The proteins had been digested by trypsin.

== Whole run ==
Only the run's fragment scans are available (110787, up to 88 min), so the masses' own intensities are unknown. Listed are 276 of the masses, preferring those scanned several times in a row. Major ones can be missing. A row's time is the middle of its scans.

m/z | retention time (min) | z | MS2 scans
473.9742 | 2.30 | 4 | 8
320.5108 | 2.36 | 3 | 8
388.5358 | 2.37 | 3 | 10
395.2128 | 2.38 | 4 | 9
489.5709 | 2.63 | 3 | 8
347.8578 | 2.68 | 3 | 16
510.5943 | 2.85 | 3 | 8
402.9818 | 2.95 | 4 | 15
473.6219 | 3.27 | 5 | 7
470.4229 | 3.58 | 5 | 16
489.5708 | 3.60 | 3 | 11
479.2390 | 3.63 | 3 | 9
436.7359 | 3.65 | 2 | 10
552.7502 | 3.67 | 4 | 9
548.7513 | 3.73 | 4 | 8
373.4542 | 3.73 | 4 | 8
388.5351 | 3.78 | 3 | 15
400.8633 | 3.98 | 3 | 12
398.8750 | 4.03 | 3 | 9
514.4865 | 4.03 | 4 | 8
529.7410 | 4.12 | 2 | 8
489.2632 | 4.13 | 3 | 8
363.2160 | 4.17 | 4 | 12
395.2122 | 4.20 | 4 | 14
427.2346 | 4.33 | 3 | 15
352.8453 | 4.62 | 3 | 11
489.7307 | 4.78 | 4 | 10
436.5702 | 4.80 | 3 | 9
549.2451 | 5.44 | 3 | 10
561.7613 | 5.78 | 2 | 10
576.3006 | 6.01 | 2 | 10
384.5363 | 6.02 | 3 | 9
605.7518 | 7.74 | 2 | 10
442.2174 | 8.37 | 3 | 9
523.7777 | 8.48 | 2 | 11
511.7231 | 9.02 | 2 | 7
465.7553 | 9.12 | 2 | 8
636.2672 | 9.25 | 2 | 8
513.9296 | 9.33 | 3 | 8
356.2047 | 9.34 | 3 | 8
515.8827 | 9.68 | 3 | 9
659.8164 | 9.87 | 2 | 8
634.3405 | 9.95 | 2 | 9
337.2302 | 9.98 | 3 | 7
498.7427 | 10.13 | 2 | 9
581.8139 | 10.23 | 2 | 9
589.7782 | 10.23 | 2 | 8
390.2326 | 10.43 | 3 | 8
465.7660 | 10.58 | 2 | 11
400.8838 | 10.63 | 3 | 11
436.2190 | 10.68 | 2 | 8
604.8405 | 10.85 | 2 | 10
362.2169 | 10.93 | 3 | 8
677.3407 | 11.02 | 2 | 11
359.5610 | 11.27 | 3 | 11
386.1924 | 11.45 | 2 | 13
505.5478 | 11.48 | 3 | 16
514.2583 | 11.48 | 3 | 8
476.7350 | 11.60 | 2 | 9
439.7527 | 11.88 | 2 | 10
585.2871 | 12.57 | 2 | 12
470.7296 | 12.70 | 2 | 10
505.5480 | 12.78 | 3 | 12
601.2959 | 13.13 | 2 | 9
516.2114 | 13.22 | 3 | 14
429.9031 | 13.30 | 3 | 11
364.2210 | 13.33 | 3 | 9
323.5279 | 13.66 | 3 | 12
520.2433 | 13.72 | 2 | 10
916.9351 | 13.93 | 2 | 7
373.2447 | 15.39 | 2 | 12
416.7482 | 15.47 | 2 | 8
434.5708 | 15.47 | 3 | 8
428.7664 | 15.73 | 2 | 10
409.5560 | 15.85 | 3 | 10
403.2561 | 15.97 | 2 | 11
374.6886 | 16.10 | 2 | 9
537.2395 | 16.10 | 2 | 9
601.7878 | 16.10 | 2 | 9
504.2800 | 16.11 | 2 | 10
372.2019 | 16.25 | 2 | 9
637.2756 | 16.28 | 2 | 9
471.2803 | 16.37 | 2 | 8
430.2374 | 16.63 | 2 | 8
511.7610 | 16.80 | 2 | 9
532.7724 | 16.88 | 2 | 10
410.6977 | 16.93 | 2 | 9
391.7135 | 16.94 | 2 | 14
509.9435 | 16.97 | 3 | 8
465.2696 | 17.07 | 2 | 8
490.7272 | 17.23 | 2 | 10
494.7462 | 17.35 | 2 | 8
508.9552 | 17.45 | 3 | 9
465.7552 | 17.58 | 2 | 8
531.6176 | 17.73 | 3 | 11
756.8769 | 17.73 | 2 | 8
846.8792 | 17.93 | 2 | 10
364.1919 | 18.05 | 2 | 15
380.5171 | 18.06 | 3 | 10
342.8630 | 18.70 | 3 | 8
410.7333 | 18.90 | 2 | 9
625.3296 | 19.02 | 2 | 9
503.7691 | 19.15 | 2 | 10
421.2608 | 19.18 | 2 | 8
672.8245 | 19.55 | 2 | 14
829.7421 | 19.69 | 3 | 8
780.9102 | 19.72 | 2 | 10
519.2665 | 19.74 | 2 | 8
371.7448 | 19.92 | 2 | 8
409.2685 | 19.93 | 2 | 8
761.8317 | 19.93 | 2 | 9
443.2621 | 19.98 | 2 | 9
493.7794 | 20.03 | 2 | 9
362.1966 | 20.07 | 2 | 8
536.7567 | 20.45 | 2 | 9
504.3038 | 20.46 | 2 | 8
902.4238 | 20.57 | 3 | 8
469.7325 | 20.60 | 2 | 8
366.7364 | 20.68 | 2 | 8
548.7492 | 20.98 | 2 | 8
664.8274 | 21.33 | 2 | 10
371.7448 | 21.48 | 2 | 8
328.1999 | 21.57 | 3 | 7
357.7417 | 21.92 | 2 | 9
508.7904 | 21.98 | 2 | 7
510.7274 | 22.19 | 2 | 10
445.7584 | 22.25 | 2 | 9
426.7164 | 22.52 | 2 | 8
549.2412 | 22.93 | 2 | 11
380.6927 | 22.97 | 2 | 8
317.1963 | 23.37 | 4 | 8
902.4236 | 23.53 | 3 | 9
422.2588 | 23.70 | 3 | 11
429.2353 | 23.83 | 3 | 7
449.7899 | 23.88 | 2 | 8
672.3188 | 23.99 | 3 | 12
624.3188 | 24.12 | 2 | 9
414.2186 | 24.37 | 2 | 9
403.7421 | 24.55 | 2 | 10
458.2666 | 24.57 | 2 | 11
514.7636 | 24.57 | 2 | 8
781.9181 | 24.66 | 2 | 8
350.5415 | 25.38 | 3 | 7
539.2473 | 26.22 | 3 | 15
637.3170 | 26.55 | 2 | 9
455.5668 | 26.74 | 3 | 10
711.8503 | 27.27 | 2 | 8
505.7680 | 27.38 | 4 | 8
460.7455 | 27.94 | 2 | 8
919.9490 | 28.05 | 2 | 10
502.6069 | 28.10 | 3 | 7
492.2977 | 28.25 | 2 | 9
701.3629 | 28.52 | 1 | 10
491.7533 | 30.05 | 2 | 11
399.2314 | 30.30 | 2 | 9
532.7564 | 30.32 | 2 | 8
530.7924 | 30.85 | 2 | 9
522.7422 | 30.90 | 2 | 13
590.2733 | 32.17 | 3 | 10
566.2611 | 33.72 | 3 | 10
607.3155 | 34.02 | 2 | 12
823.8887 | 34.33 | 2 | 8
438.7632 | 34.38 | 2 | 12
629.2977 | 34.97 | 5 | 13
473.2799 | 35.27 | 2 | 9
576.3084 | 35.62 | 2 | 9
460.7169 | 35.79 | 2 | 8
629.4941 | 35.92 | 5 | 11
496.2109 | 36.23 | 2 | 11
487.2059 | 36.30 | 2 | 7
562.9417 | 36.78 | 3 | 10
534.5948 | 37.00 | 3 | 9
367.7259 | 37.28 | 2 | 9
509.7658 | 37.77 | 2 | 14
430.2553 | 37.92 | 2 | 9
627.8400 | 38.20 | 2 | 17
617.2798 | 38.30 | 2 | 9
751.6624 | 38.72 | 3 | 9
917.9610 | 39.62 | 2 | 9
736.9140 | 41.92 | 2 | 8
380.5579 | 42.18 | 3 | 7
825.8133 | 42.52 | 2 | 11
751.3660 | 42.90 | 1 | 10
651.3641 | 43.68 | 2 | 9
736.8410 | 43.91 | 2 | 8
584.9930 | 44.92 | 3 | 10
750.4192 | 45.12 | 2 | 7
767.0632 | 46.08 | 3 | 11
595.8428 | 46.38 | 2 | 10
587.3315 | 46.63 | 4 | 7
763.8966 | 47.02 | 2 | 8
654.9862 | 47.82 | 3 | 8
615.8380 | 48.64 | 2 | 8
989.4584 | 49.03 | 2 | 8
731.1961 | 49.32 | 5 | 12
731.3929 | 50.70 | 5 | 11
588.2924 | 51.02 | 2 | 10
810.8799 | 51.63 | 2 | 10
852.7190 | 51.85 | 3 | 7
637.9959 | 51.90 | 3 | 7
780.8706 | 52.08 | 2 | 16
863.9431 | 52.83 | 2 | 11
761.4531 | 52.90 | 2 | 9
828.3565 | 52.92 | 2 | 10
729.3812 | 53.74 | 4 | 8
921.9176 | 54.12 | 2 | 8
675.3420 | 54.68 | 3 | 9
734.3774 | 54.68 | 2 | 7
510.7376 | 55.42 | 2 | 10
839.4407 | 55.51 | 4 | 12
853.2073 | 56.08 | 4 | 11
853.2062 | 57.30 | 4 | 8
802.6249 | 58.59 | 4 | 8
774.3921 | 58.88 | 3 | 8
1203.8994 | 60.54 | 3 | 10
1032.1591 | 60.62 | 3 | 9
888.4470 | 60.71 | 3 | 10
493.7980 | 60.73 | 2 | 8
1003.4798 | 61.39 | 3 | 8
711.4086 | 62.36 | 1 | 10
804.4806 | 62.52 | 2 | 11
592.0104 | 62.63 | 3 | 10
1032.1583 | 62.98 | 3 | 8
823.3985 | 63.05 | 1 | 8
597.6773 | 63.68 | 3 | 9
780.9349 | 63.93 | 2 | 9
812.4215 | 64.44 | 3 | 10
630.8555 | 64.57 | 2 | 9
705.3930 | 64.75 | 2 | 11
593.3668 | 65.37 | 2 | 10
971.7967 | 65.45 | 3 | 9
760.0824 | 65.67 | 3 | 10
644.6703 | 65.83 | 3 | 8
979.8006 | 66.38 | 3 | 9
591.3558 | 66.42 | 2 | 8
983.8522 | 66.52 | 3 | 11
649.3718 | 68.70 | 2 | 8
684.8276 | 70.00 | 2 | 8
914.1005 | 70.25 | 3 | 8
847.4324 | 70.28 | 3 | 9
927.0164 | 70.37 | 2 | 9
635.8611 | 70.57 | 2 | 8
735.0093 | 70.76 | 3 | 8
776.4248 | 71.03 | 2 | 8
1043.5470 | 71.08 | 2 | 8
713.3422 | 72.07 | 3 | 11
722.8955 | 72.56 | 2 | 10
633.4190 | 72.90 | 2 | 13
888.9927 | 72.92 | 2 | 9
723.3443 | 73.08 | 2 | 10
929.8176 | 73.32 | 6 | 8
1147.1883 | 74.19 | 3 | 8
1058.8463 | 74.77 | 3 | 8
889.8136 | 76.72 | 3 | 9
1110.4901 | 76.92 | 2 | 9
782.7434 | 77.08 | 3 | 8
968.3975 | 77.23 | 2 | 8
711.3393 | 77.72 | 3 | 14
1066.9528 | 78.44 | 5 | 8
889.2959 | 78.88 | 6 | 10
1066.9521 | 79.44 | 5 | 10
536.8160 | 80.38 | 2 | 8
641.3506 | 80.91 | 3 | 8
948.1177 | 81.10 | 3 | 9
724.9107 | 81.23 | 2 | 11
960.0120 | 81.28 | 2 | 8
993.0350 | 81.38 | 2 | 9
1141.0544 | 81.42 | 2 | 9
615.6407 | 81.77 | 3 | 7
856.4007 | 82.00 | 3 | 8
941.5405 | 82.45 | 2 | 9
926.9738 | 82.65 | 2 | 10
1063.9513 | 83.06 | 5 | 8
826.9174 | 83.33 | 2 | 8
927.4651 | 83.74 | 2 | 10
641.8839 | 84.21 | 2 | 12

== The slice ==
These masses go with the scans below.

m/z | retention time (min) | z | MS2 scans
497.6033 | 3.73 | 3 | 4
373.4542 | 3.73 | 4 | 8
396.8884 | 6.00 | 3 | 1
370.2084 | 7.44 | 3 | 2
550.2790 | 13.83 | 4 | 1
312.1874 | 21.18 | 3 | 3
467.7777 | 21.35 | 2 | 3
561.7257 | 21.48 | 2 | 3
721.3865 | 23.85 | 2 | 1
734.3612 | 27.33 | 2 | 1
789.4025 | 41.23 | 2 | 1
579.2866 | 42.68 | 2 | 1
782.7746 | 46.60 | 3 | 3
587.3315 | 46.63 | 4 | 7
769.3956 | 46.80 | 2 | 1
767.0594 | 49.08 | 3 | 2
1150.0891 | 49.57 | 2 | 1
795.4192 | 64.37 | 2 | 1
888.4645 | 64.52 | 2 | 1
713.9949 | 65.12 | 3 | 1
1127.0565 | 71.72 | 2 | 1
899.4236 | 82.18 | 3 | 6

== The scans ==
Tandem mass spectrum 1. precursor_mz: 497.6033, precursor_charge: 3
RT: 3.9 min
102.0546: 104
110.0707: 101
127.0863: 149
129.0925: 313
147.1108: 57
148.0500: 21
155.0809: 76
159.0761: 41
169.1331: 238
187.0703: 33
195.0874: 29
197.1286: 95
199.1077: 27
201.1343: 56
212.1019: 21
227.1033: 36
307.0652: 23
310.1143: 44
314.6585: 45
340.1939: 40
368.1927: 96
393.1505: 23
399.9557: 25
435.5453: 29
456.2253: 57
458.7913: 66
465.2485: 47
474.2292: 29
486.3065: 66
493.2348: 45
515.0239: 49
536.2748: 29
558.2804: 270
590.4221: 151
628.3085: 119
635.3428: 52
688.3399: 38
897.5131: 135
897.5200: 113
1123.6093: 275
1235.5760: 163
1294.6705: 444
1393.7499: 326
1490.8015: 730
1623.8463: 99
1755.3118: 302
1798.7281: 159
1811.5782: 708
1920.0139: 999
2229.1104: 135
Candidate: PVGNPEGPEKPNKK, probability 99%
Annotated peaks:
imm E: 102.05
y1: 147.11
a2: 169.13
b2: 197.13
b4: 368.19
b5: 465.25
y4: 486.31
y8: 897.51
y10: 1123.61
y12: 1294.67
y13: 1393.75
p: 1490.80

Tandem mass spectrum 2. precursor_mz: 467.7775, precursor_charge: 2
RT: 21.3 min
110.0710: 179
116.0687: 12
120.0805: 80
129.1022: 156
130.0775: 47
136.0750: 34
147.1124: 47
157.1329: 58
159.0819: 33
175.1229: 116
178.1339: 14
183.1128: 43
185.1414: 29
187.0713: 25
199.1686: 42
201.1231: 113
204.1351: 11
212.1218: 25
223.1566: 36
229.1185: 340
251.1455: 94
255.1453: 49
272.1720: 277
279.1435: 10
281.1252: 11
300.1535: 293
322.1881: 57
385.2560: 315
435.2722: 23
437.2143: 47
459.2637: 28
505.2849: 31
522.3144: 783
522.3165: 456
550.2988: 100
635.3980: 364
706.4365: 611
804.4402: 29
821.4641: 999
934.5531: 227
Candidate: IDALHLPR, probability 99%
Annotated peaks:
imm H: 110.07
internal-DA: 187.07
a2: 201.12
b2: 229.12
y2-NH3: 255.15
y2: 272.17
b3: 300.15
internal-ALH: 322.19
y3: 385.26
internal-ALHL: 435.27
internal-DALH: 437.21
p-NH3^2+: 459.26
y4-NH3: 505.28
y4: 522.31
b5: 550.30
y5: 635.40
y6: 706.44
y7-NH3: 804.44
y7: 821.46
p: 934.55

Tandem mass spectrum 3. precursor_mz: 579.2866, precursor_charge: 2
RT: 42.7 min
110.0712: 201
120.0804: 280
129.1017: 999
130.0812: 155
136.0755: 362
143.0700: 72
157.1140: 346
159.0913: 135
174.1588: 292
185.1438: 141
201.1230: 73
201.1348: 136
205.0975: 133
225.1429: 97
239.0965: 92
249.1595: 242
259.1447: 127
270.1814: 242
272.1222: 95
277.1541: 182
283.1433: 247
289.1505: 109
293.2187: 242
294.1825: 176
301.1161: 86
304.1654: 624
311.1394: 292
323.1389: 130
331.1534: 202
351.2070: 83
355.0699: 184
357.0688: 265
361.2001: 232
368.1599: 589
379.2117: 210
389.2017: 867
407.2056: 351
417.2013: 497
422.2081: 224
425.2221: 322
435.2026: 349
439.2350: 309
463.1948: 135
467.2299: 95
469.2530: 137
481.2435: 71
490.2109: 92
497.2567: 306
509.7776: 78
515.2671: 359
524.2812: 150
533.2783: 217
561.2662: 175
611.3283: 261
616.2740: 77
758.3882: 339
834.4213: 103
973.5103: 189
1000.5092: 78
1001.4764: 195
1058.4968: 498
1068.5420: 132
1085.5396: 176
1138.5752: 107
Candidate: VGDQFSVMFK, probability 99%
Annotated peaks:
imm F: 120.08
a2: 129.10
b3: 272.12
y2-NH3: 277.15
y2: 294.18
internal-GDQ: 301.12
y3: 425.22
y4: 524.28
y5: 611.33
b6-H2O: 616.27
y6: 758.39
y8: 1001.48
y9: 1058.50

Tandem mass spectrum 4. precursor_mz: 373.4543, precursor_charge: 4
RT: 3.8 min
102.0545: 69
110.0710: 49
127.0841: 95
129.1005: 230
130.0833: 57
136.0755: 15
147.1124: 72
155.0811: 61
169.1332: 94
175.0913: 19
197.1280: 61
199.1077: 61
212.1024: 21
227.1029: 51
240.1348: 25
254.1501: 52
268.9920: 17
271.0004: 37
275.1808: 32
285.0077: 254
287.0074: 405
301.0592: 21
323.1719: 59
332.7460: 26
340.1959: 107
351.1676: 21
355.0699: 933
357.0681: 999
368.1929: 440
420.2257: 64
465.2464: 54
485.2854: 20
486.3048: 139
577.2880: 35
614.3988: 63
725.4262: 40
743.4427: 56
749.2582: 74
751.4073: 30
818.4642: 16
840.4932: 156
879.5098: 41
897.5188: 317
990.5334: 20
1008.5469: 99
The same neutral mass as scan 1, at another charge and at about the same time. The peaks in common include that scan's b2, b4, b5, y1, y4 and y8.
Candidate: PVGNPEGPEKPNKK, probability 99%
Annotated peaks:
imm E: 102.05
y1: 147.11
a2: 169.13
b2: 197.13
b3: 254.15
a4: 340.20
b4-NH3: 351.17
b4: 368.19
b5: 465.25
y4: 486.30
y5: 614.40
y6-H2O: 725.43
y6: 743.44
y7: 840.49
y8-H2O: 879.51
y8: 897.52
y9-H2O: 1008.55

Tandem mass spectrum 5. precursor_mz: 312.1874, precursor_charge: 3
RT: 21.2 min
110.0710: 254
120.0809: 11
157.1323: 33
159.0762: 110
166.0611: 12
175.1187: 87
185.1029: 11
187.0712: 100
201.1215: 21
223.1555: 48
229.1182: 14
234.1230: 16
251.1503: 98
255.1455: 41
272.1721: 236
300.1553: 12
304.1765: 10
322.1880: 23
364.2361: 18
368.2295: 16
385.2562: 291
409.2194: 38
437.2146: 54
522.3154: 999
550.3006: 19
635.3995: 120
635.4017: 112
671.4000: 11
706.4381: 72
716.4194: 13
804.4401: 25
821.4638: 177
The same neutral mass as scan 2, in a different charge state and at about the same time. The peaks in common include scan 2's b3, b5, y2, y3, y4, y5, y6 and y7.
Candidate: IDALHLPR, probability 99%
Annotated peaks:
imm H: 110.07
internal-DA-CO: 159.08
y1: 175.12
internal-DA: 187.07
a2: 201.12
internal-LH-CO: 223.16
b2: 229.12
internal-LH: 251.15
y2-NH3: 255.15
y2: 272.17
b3: 300.16
internal-ALH: 322.19
internal-LHL: 364.24
y3-NH3: 368.23
y3: 385.26
internal-DALH: 437.21
y4: 522.32
b5: 550.30
y5: 635.40
y6: 706.44
y7-NH3: 804.44
y7: 821.46

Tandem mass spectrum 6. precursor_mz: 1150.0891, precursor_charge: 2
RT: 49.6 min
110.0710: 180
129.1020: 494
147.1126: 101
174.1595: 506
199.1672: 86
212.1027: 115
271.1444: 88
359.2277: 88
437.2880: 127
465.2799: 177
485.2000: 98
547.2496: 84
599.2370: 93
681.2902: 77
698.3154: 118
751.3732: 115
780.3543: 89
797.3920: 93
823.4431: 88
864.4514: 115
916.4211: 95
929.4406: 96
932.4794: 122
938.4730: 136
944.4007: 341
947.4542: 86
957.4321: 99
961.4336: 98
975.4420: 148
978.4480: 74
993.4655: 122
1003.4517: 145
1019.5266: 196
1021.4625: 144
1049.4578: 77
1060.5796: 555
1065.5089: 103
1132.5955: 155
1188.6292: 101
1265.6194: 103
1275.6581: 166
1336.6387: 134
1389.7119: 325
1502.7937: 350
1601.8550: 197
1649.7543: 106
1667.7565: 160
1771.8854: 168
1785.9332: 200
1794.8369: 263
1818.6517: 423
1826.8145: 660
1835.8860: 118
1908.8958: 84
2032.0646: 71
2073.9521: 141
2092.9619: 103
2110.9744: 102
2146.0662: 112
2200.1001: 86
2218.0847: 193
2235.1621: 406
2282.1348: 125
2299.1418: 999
Candidate: NPNSADVVLNSQPVLNYDALR, probability 99%
Annotated peaks:
b2: 212.10
internal-PNSAD: 485.20
b6: 599.24
b7-NH3: 681.29
b7: 698.32
y6: 751.37
b8-NH3: 780.35
b8: 797.39
y7: 864.45
y9: 1060.58
y10: 1188.63
y11: 1275.66
b13: 1336.64
y12: 1389.71
y13: 1502.79
y14: 1601.86

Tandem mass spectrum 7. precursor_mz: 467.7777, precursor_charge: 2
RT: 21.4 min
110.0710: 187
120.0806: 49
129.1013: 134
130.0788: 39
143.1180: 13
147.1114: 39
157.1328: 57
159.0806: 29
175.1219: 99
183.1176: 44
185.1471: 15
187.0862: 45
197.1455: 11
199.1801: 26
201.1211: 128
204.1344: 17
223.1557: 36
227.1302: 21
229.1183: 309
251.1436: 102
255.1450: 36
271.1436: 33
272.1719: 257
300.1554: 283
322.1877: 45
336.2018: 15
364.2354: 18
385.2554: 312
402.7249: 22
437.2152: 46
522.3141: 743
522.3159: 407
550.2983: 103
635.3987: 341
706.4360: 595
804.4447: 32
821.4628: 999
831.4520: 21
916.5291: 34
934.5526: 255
The same precursor as scan 2 and at about the same time. Shared peaks include scan 2's b3, b5, y2, y3, y4, y5, y6 and y7.
Candidate: IDALHLPR, probability 99%
Annotated peaks:
imm H: 110.07
a2: 201.12
b2: 229.12
y2-NH3: 255.15
y2: 272.17
b3: 300.16
internal-ALH: 322.19
internal-LHL: 364.24
y3: 385.26
y7-NH3^2+: 402.72
internal-DALH: 437.22
y4: 522.31
b5: 550.30
y5: 635.40
y6: 706.44
y7: 821.46
p: 934.55

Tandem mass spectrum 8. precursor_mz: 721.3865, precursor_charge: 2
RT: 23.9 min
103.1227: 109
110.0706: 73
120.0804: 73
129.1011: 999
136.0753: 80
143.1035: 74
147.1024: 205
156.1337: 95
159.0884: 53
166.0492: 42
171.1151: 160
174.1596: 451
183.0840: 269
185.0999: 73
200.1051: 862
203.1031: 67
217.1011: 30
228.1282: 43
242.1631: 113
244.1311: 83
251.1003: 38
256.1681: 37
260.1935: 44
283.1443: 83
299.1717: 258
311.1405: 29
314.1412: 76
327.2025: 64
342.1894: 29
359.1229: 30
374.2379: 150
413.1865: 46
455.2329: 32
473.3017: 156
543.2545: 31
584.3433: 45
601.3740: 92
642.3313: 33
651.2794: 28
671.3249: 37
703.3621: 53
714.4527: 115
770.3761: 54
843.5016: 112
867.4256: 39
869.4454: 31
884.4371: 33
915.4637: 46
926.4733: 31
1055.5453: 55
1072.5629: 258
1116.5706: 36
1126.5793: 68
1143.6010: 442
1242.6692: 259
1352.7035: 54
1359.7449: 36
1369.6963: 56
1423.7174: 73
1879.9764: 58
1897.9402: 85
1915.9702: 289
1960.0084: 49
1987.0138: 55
Candidate: AQVANDELQVNIK, probability 99%
Annotated peaks:
y1-H2O: 129.10
b2: 200.11
y2: 260.19
b3: 299.17
internal-VNI: 327.20
internal-NDE: 359.12
y3: 374.24
y4: 473.30
y5-NH3: 584.34
y5: 601.37
y6: 714.45
y7: 843.50
y9-NH3: 1055.55
y9: 1072.56
y10-NH3: 1126.58
y10: 1143.60
y11: 1242.67
y12-H2O: 1352.70

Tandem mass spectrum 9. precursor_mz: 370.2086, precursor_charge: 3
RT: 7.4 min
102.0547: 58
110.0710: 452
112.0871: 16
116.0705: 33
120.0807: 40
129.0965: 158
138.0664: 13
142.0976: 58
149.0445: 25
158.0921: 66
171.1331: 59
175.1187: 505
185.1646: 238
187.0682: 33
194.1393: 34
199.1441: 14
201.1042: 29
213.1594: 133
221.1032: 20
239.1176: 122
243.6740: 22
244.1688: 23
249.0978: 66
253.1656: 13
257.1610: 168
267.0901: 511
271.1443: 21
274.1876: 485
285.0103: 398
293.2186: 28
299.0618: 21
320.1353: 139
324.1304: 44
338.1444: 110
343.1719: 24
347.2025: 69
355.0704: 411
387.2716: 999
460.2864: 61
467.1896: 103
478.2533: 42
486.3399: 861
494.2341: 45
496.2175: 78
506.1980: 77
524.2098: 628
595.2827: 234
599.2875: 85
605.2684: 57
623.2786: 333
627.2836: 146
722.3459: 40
Candidate: HEAEGVVIVR, probability 99%
Annotated peaks:
imm E: 102.05
imm H: 110.07
imm R-NH3: 112.09
y1-NH3: 158.09
y1: 175.12
internal-VI-CO: 185.16
y3^2+: 194.14
internal-VV: 199.14
internal-VI: 213.16
y4^2+: 243.67
b2-H2O: 249.10
y2-NH3: 257.16
y2: 274.19
b3-H2O: 320.14
b3: 338.14
y3: 387.27
b4: 467.19
y4: 486.34
a5: 496.22
b5-H2O: 506.20
b5: 524.21
a6: 595.28
b6-H2O: 605.27
b6: 623.28
b7: 722.35

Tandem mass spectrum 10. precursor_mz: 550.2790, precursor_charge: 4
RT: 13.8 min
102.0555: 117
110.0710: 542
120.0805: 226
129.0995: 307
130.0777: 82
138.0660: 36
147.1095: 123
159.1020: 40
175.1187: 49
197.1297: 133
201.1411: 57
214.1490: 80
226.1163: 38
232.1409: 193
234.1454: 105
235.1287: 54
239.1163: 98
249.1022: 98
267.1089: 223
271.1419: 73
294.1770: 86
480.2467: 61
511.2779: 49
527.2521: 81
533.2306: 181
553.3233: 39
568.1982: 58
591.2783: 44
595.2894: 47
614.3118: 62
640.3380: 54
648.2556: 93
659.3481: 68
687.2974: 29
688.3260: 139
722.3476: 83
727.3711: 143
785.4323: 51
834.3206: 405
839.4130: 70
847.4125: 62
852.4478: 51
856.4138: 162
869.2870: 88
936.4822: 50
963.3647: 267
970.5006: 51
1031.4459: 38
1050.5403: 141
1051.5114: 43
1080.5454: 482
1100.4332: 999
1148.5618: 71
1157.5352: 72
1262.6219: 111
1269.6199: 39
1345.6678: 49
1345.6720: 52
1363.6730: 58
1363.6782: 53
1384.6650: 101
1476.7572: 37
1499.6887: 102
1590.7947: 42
Candidate: HQYSVKLGHPDTLNQGEFK, probability 90%
Annotated peaks:
imm E: 102.06
imm H: 110.07
imm F: 120.08
b2-NH3: 249.10
y2: 294.18
y4: 480.25
y5-NH3: 591.28
y6: 722.35
y8: 936.48
b9: 1050.54
y9: 1051.51
y10: 1148.56
b11: 1262.62
b12-H2O: 1345.67
b12: 1363.67
b13: 1476.76
b14: 1590.79

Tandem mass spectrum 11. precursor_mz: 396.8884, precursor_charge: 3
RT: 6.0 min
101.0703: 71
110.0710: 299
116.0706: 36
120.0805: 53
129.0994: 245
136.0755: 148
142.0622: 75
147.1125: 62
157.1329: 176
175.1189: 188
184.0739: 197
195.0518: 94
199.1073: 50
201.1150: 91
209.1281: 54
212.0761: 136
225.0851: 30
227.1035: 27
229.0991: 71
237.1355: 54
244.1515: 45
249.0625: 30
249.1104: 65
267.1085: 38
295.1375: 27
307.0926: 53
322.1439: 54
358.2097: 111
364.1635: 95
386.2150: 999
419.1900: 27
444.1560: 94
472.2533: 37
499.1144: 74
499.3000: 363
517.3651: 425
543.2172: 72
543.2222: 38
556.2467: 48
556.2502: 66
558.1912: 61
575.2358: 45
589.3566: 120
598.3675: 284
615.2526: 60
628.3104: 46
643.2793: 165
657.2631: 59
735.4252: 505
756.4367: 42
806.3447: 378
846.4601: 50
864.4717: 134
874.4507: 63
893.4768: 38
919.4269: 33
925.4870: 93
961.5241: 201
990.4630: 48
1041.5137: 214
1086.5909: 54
Candidate: NLPEHVLPNR, probability 99%
Annotated peaks:
imm H: 110.07
y1: 175.12
internal-PE-CO: 199.11
internal-PE: 227.10
internal-HV: 237.14
internal-EH: 267.11
internal-PEH: 364.16
y3: 386.22
y4: 499.30
y5: 598.37
y6: 735.43
y7-H2O: 846.46
y7: 864.47
y8: 961.52

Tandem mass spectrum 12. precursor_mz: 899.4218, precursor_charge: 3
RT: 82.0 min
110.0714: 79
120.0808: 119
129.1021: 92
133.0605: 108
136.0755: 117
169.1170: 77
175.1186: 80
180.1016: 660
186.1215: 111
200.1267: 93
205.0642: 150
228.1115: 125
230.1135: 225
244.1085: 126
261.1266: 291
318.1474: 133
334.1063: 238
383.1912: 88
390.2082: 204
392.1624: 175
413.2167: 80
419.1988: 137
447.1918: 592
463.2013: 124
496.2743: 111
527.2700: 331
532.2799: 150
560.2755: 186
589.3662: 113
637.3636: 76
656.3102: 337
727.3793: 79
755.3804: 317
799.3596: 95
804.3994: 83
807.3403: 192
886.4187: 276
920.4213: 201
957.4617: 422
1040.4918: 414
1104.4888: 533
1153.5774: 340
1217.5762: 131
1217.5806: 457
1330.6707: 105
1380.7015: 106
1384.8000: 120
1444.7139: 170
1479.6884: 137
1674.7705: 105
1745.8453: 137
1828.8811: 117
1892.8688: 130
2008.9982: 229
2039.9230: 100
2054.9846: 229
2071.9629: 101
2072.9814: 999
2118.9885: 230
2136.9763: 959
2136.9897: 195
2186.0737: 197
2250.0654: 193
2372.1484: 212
Candidate: IM[+15.9949]GELPFMATENIIM[+31.9898]AMVEHGASR, probability 75% or IM[+15.9949]GELPFM[+31.9898]ATENIIMAMVEHGASR, probability 10% or something else, probability 15%
Localization is not certain.
Annotated peaks for the first candidate:
imm H: 110.07
imm F: 120.08
y1: 175.12
b2: 261.13
b3: 318.15
internal-M[+15.9949]GE: 334.11
b4-CH4SO: 383.19
y4: 390.21
a4: 419.20
b4: 447.19
b5-CH4SO: 496.27
y5: 527.27
a5: 532.28
b5: 560.28
y6: 656.31
y7: 755.38
b7: 804.40
y8: 886.42
y9: 957.46
y17: 1892.87
y18: 2039.92
y19-H2O: 2118.99
y19: 2136.99
y20: 2250.07

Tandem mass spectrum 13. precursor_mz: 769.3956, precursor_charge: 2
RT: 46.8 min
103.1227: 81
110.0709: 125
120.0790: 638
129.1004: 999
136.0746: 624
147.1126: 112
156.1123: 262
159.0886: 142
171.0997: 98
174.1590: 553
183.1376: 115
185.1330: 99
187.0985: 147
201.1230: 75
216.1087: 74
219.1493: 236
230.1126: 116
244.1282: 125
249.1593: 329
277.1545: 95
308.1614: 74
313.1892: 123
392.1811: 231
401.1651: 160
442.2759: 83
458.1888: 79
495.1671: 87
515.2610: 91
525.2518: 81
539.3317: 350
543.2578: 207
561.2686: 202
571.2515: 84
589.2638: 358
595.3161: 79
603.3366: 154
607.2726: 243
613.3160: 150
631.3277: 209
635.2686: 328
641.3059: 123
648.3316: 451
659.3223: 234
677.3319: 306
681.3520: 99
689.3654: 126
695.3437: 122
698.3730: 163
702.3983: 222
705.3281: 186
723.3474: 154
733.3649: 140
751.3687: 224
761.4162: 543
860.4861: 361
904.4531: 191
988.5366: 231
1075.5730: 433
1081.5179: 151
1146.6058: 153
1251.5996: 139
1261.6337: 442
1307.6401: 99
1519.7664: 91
Candidate: YLDASQVLGEVSTR, probability 99%
Annotated peaks:
imm Y: 136.07
a2: 249.16
b2: 277.15
b3: 392.18
y12^2+: 631.33
y6: 648.33
y7: 761.42
y8: 860.49
y9: 988.54
y10: 1075.57
y11: 1146.61
y12: 1261.63

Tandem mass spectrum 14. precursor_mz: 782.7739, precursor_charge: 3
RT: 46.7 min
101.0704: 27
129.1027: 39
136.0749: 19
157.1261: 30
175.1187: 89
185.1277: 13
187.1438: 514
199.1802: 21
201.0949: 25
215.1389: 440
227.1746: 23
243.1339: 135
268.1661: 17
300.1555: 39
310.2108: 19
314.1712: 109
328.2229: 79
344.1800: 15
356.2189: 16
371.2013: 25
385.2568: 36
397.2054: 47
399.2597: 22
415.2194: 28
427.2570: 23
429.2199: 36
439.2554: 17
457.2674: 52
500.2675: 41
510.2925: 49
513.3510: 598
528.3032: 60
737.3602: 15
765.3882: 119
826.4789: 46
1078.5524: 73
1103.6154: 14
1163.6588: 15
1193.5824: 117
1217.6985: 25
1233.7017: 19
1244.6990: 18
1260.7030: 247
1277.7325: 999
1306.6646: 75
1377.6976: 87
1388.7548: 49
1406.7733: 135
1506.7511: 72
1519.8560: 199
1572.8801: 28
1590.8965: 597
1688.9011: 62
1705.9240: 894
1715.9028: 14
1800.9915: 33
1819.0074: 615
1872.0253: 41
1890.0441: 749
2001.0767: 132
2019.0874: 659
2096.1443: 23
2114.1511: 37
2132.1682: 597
Candidate: TLLEAIDAIEPPTRPTDKPLR, probability 99%
Annotated peaks:
y1: 175.12
internal-AI: 185.13
a2: 187.14
internal-LL-CO: 199.18
b2: 215.14
internal-LL: 227.17
internal-LE: 243.13
internal-AID: 300.16
b3-H2O: 310.21
internal-LEA: 314.17
b3: 328.22
internal-LLE: 356.22
y3: 385.26
internal-LLEA: 427.26
b4-H2O: 439.26
b4: 457.27
b5-H2O: 510.29
y4: 513.35
b5: 528.30
y7: 826.48
y10-NH3: 1163.66
y11-NH3: 1260.70
y11: 1277.73
y12-H2O: 1388.75
y12: 1406.77
y13: 1519.86
y14-H2O: 1572.88
y14: 1590.90
y15-NH3: 1688.90
y15: 1705.92
y16-H2O: 1800.99
y16: 1819.01
y17-H2O: 1872.03
y17: 1890.04
y18-H2O: 2001.08
y18: 2019.09
y19-H2O: 2114.15
y19: 2132.17

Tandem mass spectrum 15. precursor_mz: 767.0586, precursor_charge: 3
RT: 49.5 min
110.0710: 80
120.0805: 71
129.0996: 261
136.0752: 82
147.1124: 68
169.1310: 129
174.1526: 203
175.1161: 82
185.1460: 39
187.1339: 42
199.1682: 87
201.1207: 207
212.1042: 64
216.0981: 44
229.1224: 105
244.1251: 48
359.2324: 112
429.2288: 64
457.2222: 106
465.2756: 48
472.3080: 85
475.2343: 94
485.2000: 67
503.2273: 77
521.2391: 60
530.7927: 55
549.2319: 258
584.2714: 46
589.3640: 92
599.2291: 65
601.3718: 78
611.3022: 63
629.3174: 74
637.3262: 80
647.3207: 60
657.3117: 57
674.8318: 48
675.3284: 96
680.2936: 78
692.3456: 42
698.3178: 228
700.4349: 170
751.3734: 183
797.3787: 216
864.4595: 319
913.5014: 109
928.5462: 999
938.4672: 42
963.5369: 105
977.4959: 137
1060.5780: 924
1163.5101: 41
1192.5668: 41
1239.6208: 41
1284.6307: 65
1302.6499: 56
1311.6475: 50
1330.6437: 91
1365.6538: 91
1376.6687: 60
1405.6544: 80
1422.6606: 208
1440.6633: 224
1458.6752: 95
The same neutral mass as scan 6, in a different charge state and at about the same time. The peaks in common include scan 6's b2, b7, b8, y6, y7 and y9.
Candidate: NPNSADVVLNSQPVLNYDALR, probability 90%
Annotated peaks:
imm Y: 136.08
y1: 175.12
b2: 212.10
y4-NH3^2+: 229.12
internal-PNSAD: 485.20
y9^2+: 530.79
internal-PNSADV: 584.27
y5: 637.33
b7-H2O: 680.29
b7: 698.32
y6: 751.37
b8: 797.38
y7: 864.46
y8: 963.54
y9: 1060.58
b12: 1239.62

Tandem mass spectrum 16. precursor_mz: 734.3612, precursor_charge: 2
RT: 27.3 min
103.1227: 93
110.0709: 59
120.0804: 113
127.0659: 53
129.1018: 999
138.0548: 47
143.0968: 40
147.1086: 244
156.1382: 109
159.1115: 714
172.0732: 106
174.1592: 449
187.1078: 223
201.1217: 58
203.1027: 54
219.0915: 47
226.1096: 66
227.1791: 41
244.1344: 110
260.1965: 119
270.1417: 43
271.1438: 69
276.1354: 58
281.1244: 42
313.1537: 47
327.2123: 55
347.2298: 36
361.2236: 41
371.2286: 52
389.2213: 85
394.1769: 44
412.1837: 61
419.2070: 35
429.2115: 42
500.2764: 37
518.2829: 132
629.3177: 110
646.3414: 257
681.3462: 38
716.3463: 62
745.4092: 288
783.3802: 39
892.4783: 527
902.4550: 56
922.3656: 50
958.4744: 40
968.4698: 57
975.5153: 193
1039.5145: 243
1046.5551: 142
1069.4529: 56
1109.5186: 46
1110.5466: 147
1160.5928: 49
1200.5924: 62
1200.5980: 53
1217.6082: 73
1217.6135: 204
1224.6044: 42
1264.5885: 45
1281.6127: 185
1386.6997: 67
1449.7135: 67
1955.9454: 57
Candidate: SVGNAM[+15.9949]FVQEELK, probability 99%
Annotated peaks:
imm F: 120.08
y1-H2O: 129.10
a2: 159.11
internal-GN: 172.07
b2: 187.11
y2: 260.20
y3-H2O: 371.23
internal-M[+15.9949]FV: 394.18
b5-NH3: 412.18
b5: 429.21
y4-H2O: 500.28
y4: 518.28
y5-NH3: 629.32
y5: 646.34
y6: 745.41
y7: 892.48
y8-CH4SO: 975.52
y8: 1039.51
y9-CH4SO: 1046.56
y9: 1110.55
y10-CH4SO: 1160.59
y11-CH4SO: 1217.61
y10: 1224.60
y11-NH3: 1264.59
y11: 1281.61

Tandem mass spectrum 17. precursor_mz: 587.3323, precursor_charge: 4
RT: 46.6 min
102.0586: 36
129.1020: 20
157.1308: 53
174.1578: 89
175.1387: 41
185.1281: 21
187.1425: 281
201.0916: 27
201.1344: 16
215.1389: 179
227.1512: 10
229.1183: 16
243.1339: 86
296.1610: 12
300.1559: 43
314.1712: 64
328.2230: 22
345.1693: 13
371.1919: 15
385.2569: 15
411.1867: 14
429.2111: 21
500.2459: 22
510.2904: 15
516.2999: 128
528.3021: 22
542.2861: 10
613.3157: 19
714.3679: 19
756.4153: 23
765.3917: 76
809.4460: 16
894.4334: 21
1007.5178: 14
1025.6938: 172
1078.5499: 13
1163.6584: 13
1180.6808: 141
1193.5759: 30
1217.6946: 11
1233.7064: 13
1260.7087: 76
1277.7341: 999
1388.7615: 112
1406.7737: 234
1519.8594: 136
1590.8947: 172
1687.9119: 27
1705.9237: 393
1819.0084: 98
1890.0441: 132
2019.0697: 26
Same neutral mass as scan 14, at another charge and at about the same time. Shared peaks include scan 14's y11, y12, y13, y14, y15, y16, y17 and y18.
Candidate: TLLEAIDAIEPPTRPTDKPLR, probability 99%
Annotated peaks:
internal-AI: 185.13
a2: 187.14
b2: 215.14
internal-ID: 229.12
internal-LE: 243.13
internal-PPT: 296.16
internal-AID: 300.16
internal-LEA: 314.17
b3: 328.22
internal-AIDA: 371.19
y3: 385.26
b5-H2O: 510.29
b5: 528.30
b7: 756.42
b15^2+: 809.45
y10-NH3: 1163.66
y10: 1180.68
y11-NH3: 1260.71
y11: 1277.73
y12-H2O: 1388.76
y12: 1406.77
y13: 1519.86
y14: 1590.89
y15-H2O: 1687.91
y15: 1705.92
y16: 1819.01
y17: 1890.04
y18: 2019.07

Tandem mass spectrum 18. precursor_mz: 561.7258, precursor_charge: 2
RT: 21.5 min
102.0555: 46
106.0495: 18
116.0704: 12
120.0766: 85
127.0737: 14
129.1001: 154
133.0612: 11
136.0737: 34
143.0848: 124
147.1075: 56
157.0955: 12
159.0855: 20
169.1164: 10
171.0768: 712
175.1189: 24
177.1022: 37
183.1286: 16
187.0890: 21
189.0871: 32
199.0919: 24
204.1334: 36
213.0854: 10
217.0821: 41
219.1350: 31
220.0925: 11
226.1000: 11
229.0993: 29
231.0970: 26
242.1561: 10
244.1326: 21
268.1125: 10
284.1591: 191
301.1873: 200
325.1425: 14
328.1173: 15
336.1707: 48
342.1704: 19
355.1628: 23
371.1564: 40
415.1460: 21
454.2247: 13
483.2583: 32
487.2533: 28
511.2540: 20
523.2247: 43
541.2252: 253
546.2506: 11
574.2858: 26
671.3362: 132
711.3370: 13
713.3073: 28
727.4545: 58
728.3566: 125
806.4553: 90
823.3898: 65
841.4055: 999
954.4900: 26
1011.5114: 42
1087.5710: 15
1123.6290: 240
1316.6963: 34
Candidate: none found

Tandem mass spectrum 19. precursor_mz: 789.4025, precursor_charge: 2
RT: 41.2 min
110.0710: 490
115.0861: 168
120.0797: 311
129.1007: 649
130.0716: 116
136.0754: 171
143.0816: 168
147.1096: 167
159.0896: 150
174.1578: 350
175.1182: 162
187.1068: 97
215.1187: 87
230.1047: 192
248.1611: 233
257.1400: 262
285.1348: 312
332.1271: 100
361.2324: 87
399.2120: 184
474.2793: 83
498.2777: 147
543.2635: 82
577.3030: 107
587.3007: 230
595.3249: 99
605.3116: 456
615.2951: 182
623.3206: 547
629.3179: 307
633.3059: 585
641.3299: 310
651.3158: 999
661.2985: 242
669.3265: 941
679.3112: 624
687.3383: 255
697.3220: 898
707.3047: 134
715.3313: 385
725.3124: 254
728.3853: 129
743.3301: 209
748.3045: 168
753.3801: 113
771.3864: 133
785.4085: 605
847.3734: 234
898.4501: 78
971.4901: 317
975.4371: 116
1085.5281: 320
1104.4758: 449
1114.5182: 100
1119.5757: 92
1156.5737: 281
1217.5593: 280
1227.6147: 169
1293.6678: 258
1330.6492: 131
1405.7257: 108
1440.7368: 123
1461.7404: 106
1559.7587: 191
Candidate: HFGENYVQELITK, probability 99%
Annotated peaks:
imm H: 110.07
imm F: 120.08
y1-H2O: 129.10
imm Y: 136.08
y2: 248.16
a2: 257.14
b2: 285.13
b6: 748.30
b7: 847.37
b8: 975.44
b9: 1104.48
b10: 1217.56
y11: 1293.67
b11: 1330.65
y12: 1440.74

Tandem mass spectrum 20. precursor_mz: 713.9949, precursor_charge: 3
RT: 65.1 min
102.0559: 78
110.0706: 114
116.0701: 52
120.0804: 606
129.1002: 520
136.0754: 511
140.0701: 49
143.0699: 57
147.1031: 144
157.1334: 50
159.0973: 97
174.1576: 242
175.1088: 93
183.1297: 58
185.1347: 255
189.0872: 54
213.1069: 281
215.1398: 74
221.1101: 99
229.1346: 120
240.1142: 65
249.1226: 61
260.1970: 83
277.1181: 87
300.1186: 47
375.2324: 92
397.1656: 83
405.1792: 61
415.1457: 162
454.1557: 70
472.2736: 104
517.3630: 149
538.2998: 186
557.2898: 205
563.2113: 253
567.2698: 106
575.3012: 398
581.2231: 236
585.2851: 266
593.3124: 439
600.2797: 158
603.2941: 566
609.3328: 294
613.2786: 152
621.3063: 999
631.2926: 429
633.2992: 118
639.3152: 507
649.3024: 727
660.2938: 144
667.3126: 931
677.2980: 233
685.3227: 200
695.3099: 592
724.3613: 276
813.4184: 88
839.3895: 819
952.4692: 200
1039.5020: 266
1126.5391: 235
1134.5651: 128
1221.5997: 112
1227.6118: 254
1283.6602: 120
Candidate: ETSDFSVFTSSIDDAYSLR, probability 90%
Annotated peaks:
a1: 102.06
imm F: 120.08
imm Y: 136.08
b3-H2O: 300.12
y3: 375.23
b4-H2O: 415.15
y4: 538.30
y5: 609.33
y6: 724.36
y7: 839.39
y8: 952.47
y9: 1039.50
y10: 1126.54

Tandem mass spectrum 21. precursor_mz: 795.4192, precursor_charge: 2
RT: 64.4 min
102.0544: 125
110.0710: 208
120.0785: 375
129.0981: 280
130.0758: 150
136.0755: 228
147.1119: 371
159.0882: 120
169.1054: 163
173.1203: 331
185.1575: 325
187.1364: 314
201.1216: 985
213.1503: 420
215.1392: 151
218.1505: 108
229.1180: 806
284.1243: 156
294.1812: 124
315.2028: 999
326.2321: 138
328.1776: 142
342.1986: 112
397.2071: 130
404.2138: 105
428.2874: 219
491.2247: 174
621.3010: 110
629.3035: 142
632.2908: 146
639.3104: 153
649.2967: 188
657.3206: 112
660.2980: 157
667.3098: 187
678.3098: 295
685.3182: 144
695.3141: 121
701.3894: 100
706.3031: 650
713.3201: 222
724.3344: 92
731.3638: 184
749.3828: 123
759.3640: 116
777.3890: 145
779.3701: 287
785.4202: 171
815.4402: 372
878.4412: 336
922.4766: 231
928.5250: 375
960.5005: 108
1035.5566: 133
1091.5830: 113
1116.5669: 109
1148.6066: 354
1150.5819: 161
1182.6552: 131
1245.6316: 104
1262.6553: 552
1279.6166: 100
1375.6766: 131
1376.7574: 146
Candidate: DLVNGYINSWLPAK, probability 99%
Annotated peaks:
imm Y: 136.08
y1: 147.11
a2: 201.12
y2: 218.15
b2: 229.12
y3: 315.20
y4: 428.29
y6: 701.39
y7: 815.44
y8: 928.53
y9: 1091.58
y10: 1148.61
y11-NH3: 1245.63
y11: 1262.66

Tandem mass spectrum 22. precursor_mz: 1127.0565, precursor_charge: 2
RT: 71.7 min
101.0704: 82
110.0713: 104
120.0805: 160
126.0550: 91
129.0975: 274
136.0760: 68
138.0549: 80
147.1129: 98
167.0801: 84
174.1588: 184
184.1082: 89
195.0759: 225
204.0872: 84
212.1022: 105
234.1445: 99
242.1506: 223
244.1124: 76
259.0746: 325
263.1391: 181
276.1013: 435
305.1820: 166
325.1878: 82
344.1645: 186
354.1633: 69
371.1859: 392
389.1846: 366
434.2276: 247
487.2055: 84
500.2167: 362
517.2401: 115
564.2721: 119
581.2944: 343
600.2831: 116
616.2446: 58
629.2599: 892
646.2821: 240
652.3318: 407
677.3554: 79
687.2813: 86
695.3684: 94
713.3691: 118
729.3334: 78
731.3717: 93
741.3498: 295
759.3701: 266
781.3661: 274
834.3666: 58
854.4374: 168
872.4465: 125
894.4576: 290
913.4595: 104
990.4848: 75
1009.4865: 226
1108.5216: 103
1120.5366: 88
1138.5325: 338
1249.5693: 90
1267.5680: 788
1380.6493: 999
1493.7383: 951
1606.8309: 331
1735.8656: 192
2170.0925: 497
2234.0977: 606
Candidate: QM[+15.9949]IQEIIIEEDLEAFEASK at M+1, probability 99%
Annotated peaks:
a1: 101.07
imm F: 120.08
y1: 147.11
b2-CH4SO: 212.10
y2: 234.14
internal-IQ: 242.15
b2-NH3: 259.07
b2: 276.10
y3: 305.18
b3-CH4SO: 325.19
b3: 389.18
y4: 434.23
internal-IEED: 487.21
b4-NH3: 500.22
b4: 517.24
y5-NH3: 564.27
y5: 581.29
b5-NH3: 629.26
b5: 646.28
y6: 652.33
b6-CH4SO: 695.37
a6: 731.37
b6-H2O: 741.35
b6: 759.37
y7: 781.37
b7-H2O: 854.44
b7: 872.45
y8: 894.46
y9: 1009.49
y10: 1138.53
y11-H2O: 1249.57
y11: 1267.57
y12: 1380.65
y13: 1493.74
y14: 1606.83
y15: 1735.87

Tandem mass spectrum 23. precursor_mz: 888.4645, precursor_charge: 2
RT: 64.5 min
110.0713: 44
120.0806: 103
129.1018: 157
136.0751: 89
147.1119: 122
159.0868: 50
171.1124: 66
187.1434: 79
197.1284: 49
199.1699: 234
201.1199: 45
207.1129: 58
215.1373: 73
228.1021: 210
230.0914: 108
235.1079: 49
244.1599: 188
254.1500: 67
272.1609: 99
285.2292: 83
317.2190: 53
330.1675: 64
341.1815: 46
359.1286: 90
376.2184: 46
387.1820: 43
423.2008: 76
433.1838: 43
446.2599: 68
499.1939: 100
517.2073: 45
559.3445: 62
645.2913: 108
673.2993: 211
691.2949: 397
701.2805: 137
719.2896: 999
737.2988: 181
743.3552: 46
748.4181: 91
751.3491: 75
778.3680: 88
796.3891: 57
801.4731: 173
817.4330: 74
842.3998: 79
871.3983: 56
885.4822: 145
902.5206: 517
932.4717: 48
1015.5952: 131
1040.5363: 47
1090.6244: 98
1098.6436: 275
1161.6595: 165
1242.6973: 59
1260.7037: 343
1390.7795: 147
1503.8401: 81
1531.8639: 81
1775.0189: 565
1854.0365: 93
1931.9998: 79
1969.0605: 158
Candidate: unassigned

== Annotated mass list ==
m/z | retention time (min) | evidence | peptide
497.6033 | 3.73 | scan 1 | PVGNPEGPEKPNKK
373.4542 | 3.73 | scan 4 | PVGNPEGPEKPNKK
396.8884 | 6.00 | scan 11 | NLPEHVLPNR
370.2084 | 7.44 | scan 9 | HEAEGVVIVR
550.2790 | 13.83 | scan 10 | HQYSVKLGHPDTLNQGEFK
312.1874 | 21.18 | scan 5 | IDALHLPR
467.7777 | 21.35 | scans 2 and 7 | IDALHLPR
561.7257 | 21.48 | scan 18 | unknown
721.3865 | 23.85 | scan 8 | AQVANDELQVNIK
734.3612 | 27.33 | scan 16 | SVGNAM[+15.9949]FVQEELK
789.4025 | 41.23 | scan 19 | HFGENYVQELITK
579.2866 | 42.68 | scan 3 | VGDQFSVMFK
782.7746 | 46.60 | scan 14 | TLLEAIDAIEPPTRPTDKPLR
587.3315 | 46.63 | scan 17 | TLLEAIDAIEPPTRPTDKPLR
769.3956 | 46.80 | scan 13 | YLDASQVLGEVSTR
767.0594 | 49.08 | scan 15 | NPNSADVVLNSQPVLNYDALR
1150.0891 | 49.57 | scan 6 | NPNSADVVLNSQPVLNYDALR
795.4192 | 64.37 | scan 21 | DLVNGYINSWLPAK
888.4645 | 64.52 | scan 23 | unknown
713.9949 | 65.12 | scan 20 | ETSDFSVFTSSIDDAYSLR
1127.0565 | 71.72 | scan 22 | QM[+15.9949]IQEIIIEEDLEAFEASK at M+1
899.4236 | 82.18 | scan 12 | IM[+15.9949]GELPFMATENIIM[+31.9898]AMVEHGASR (site uncertain)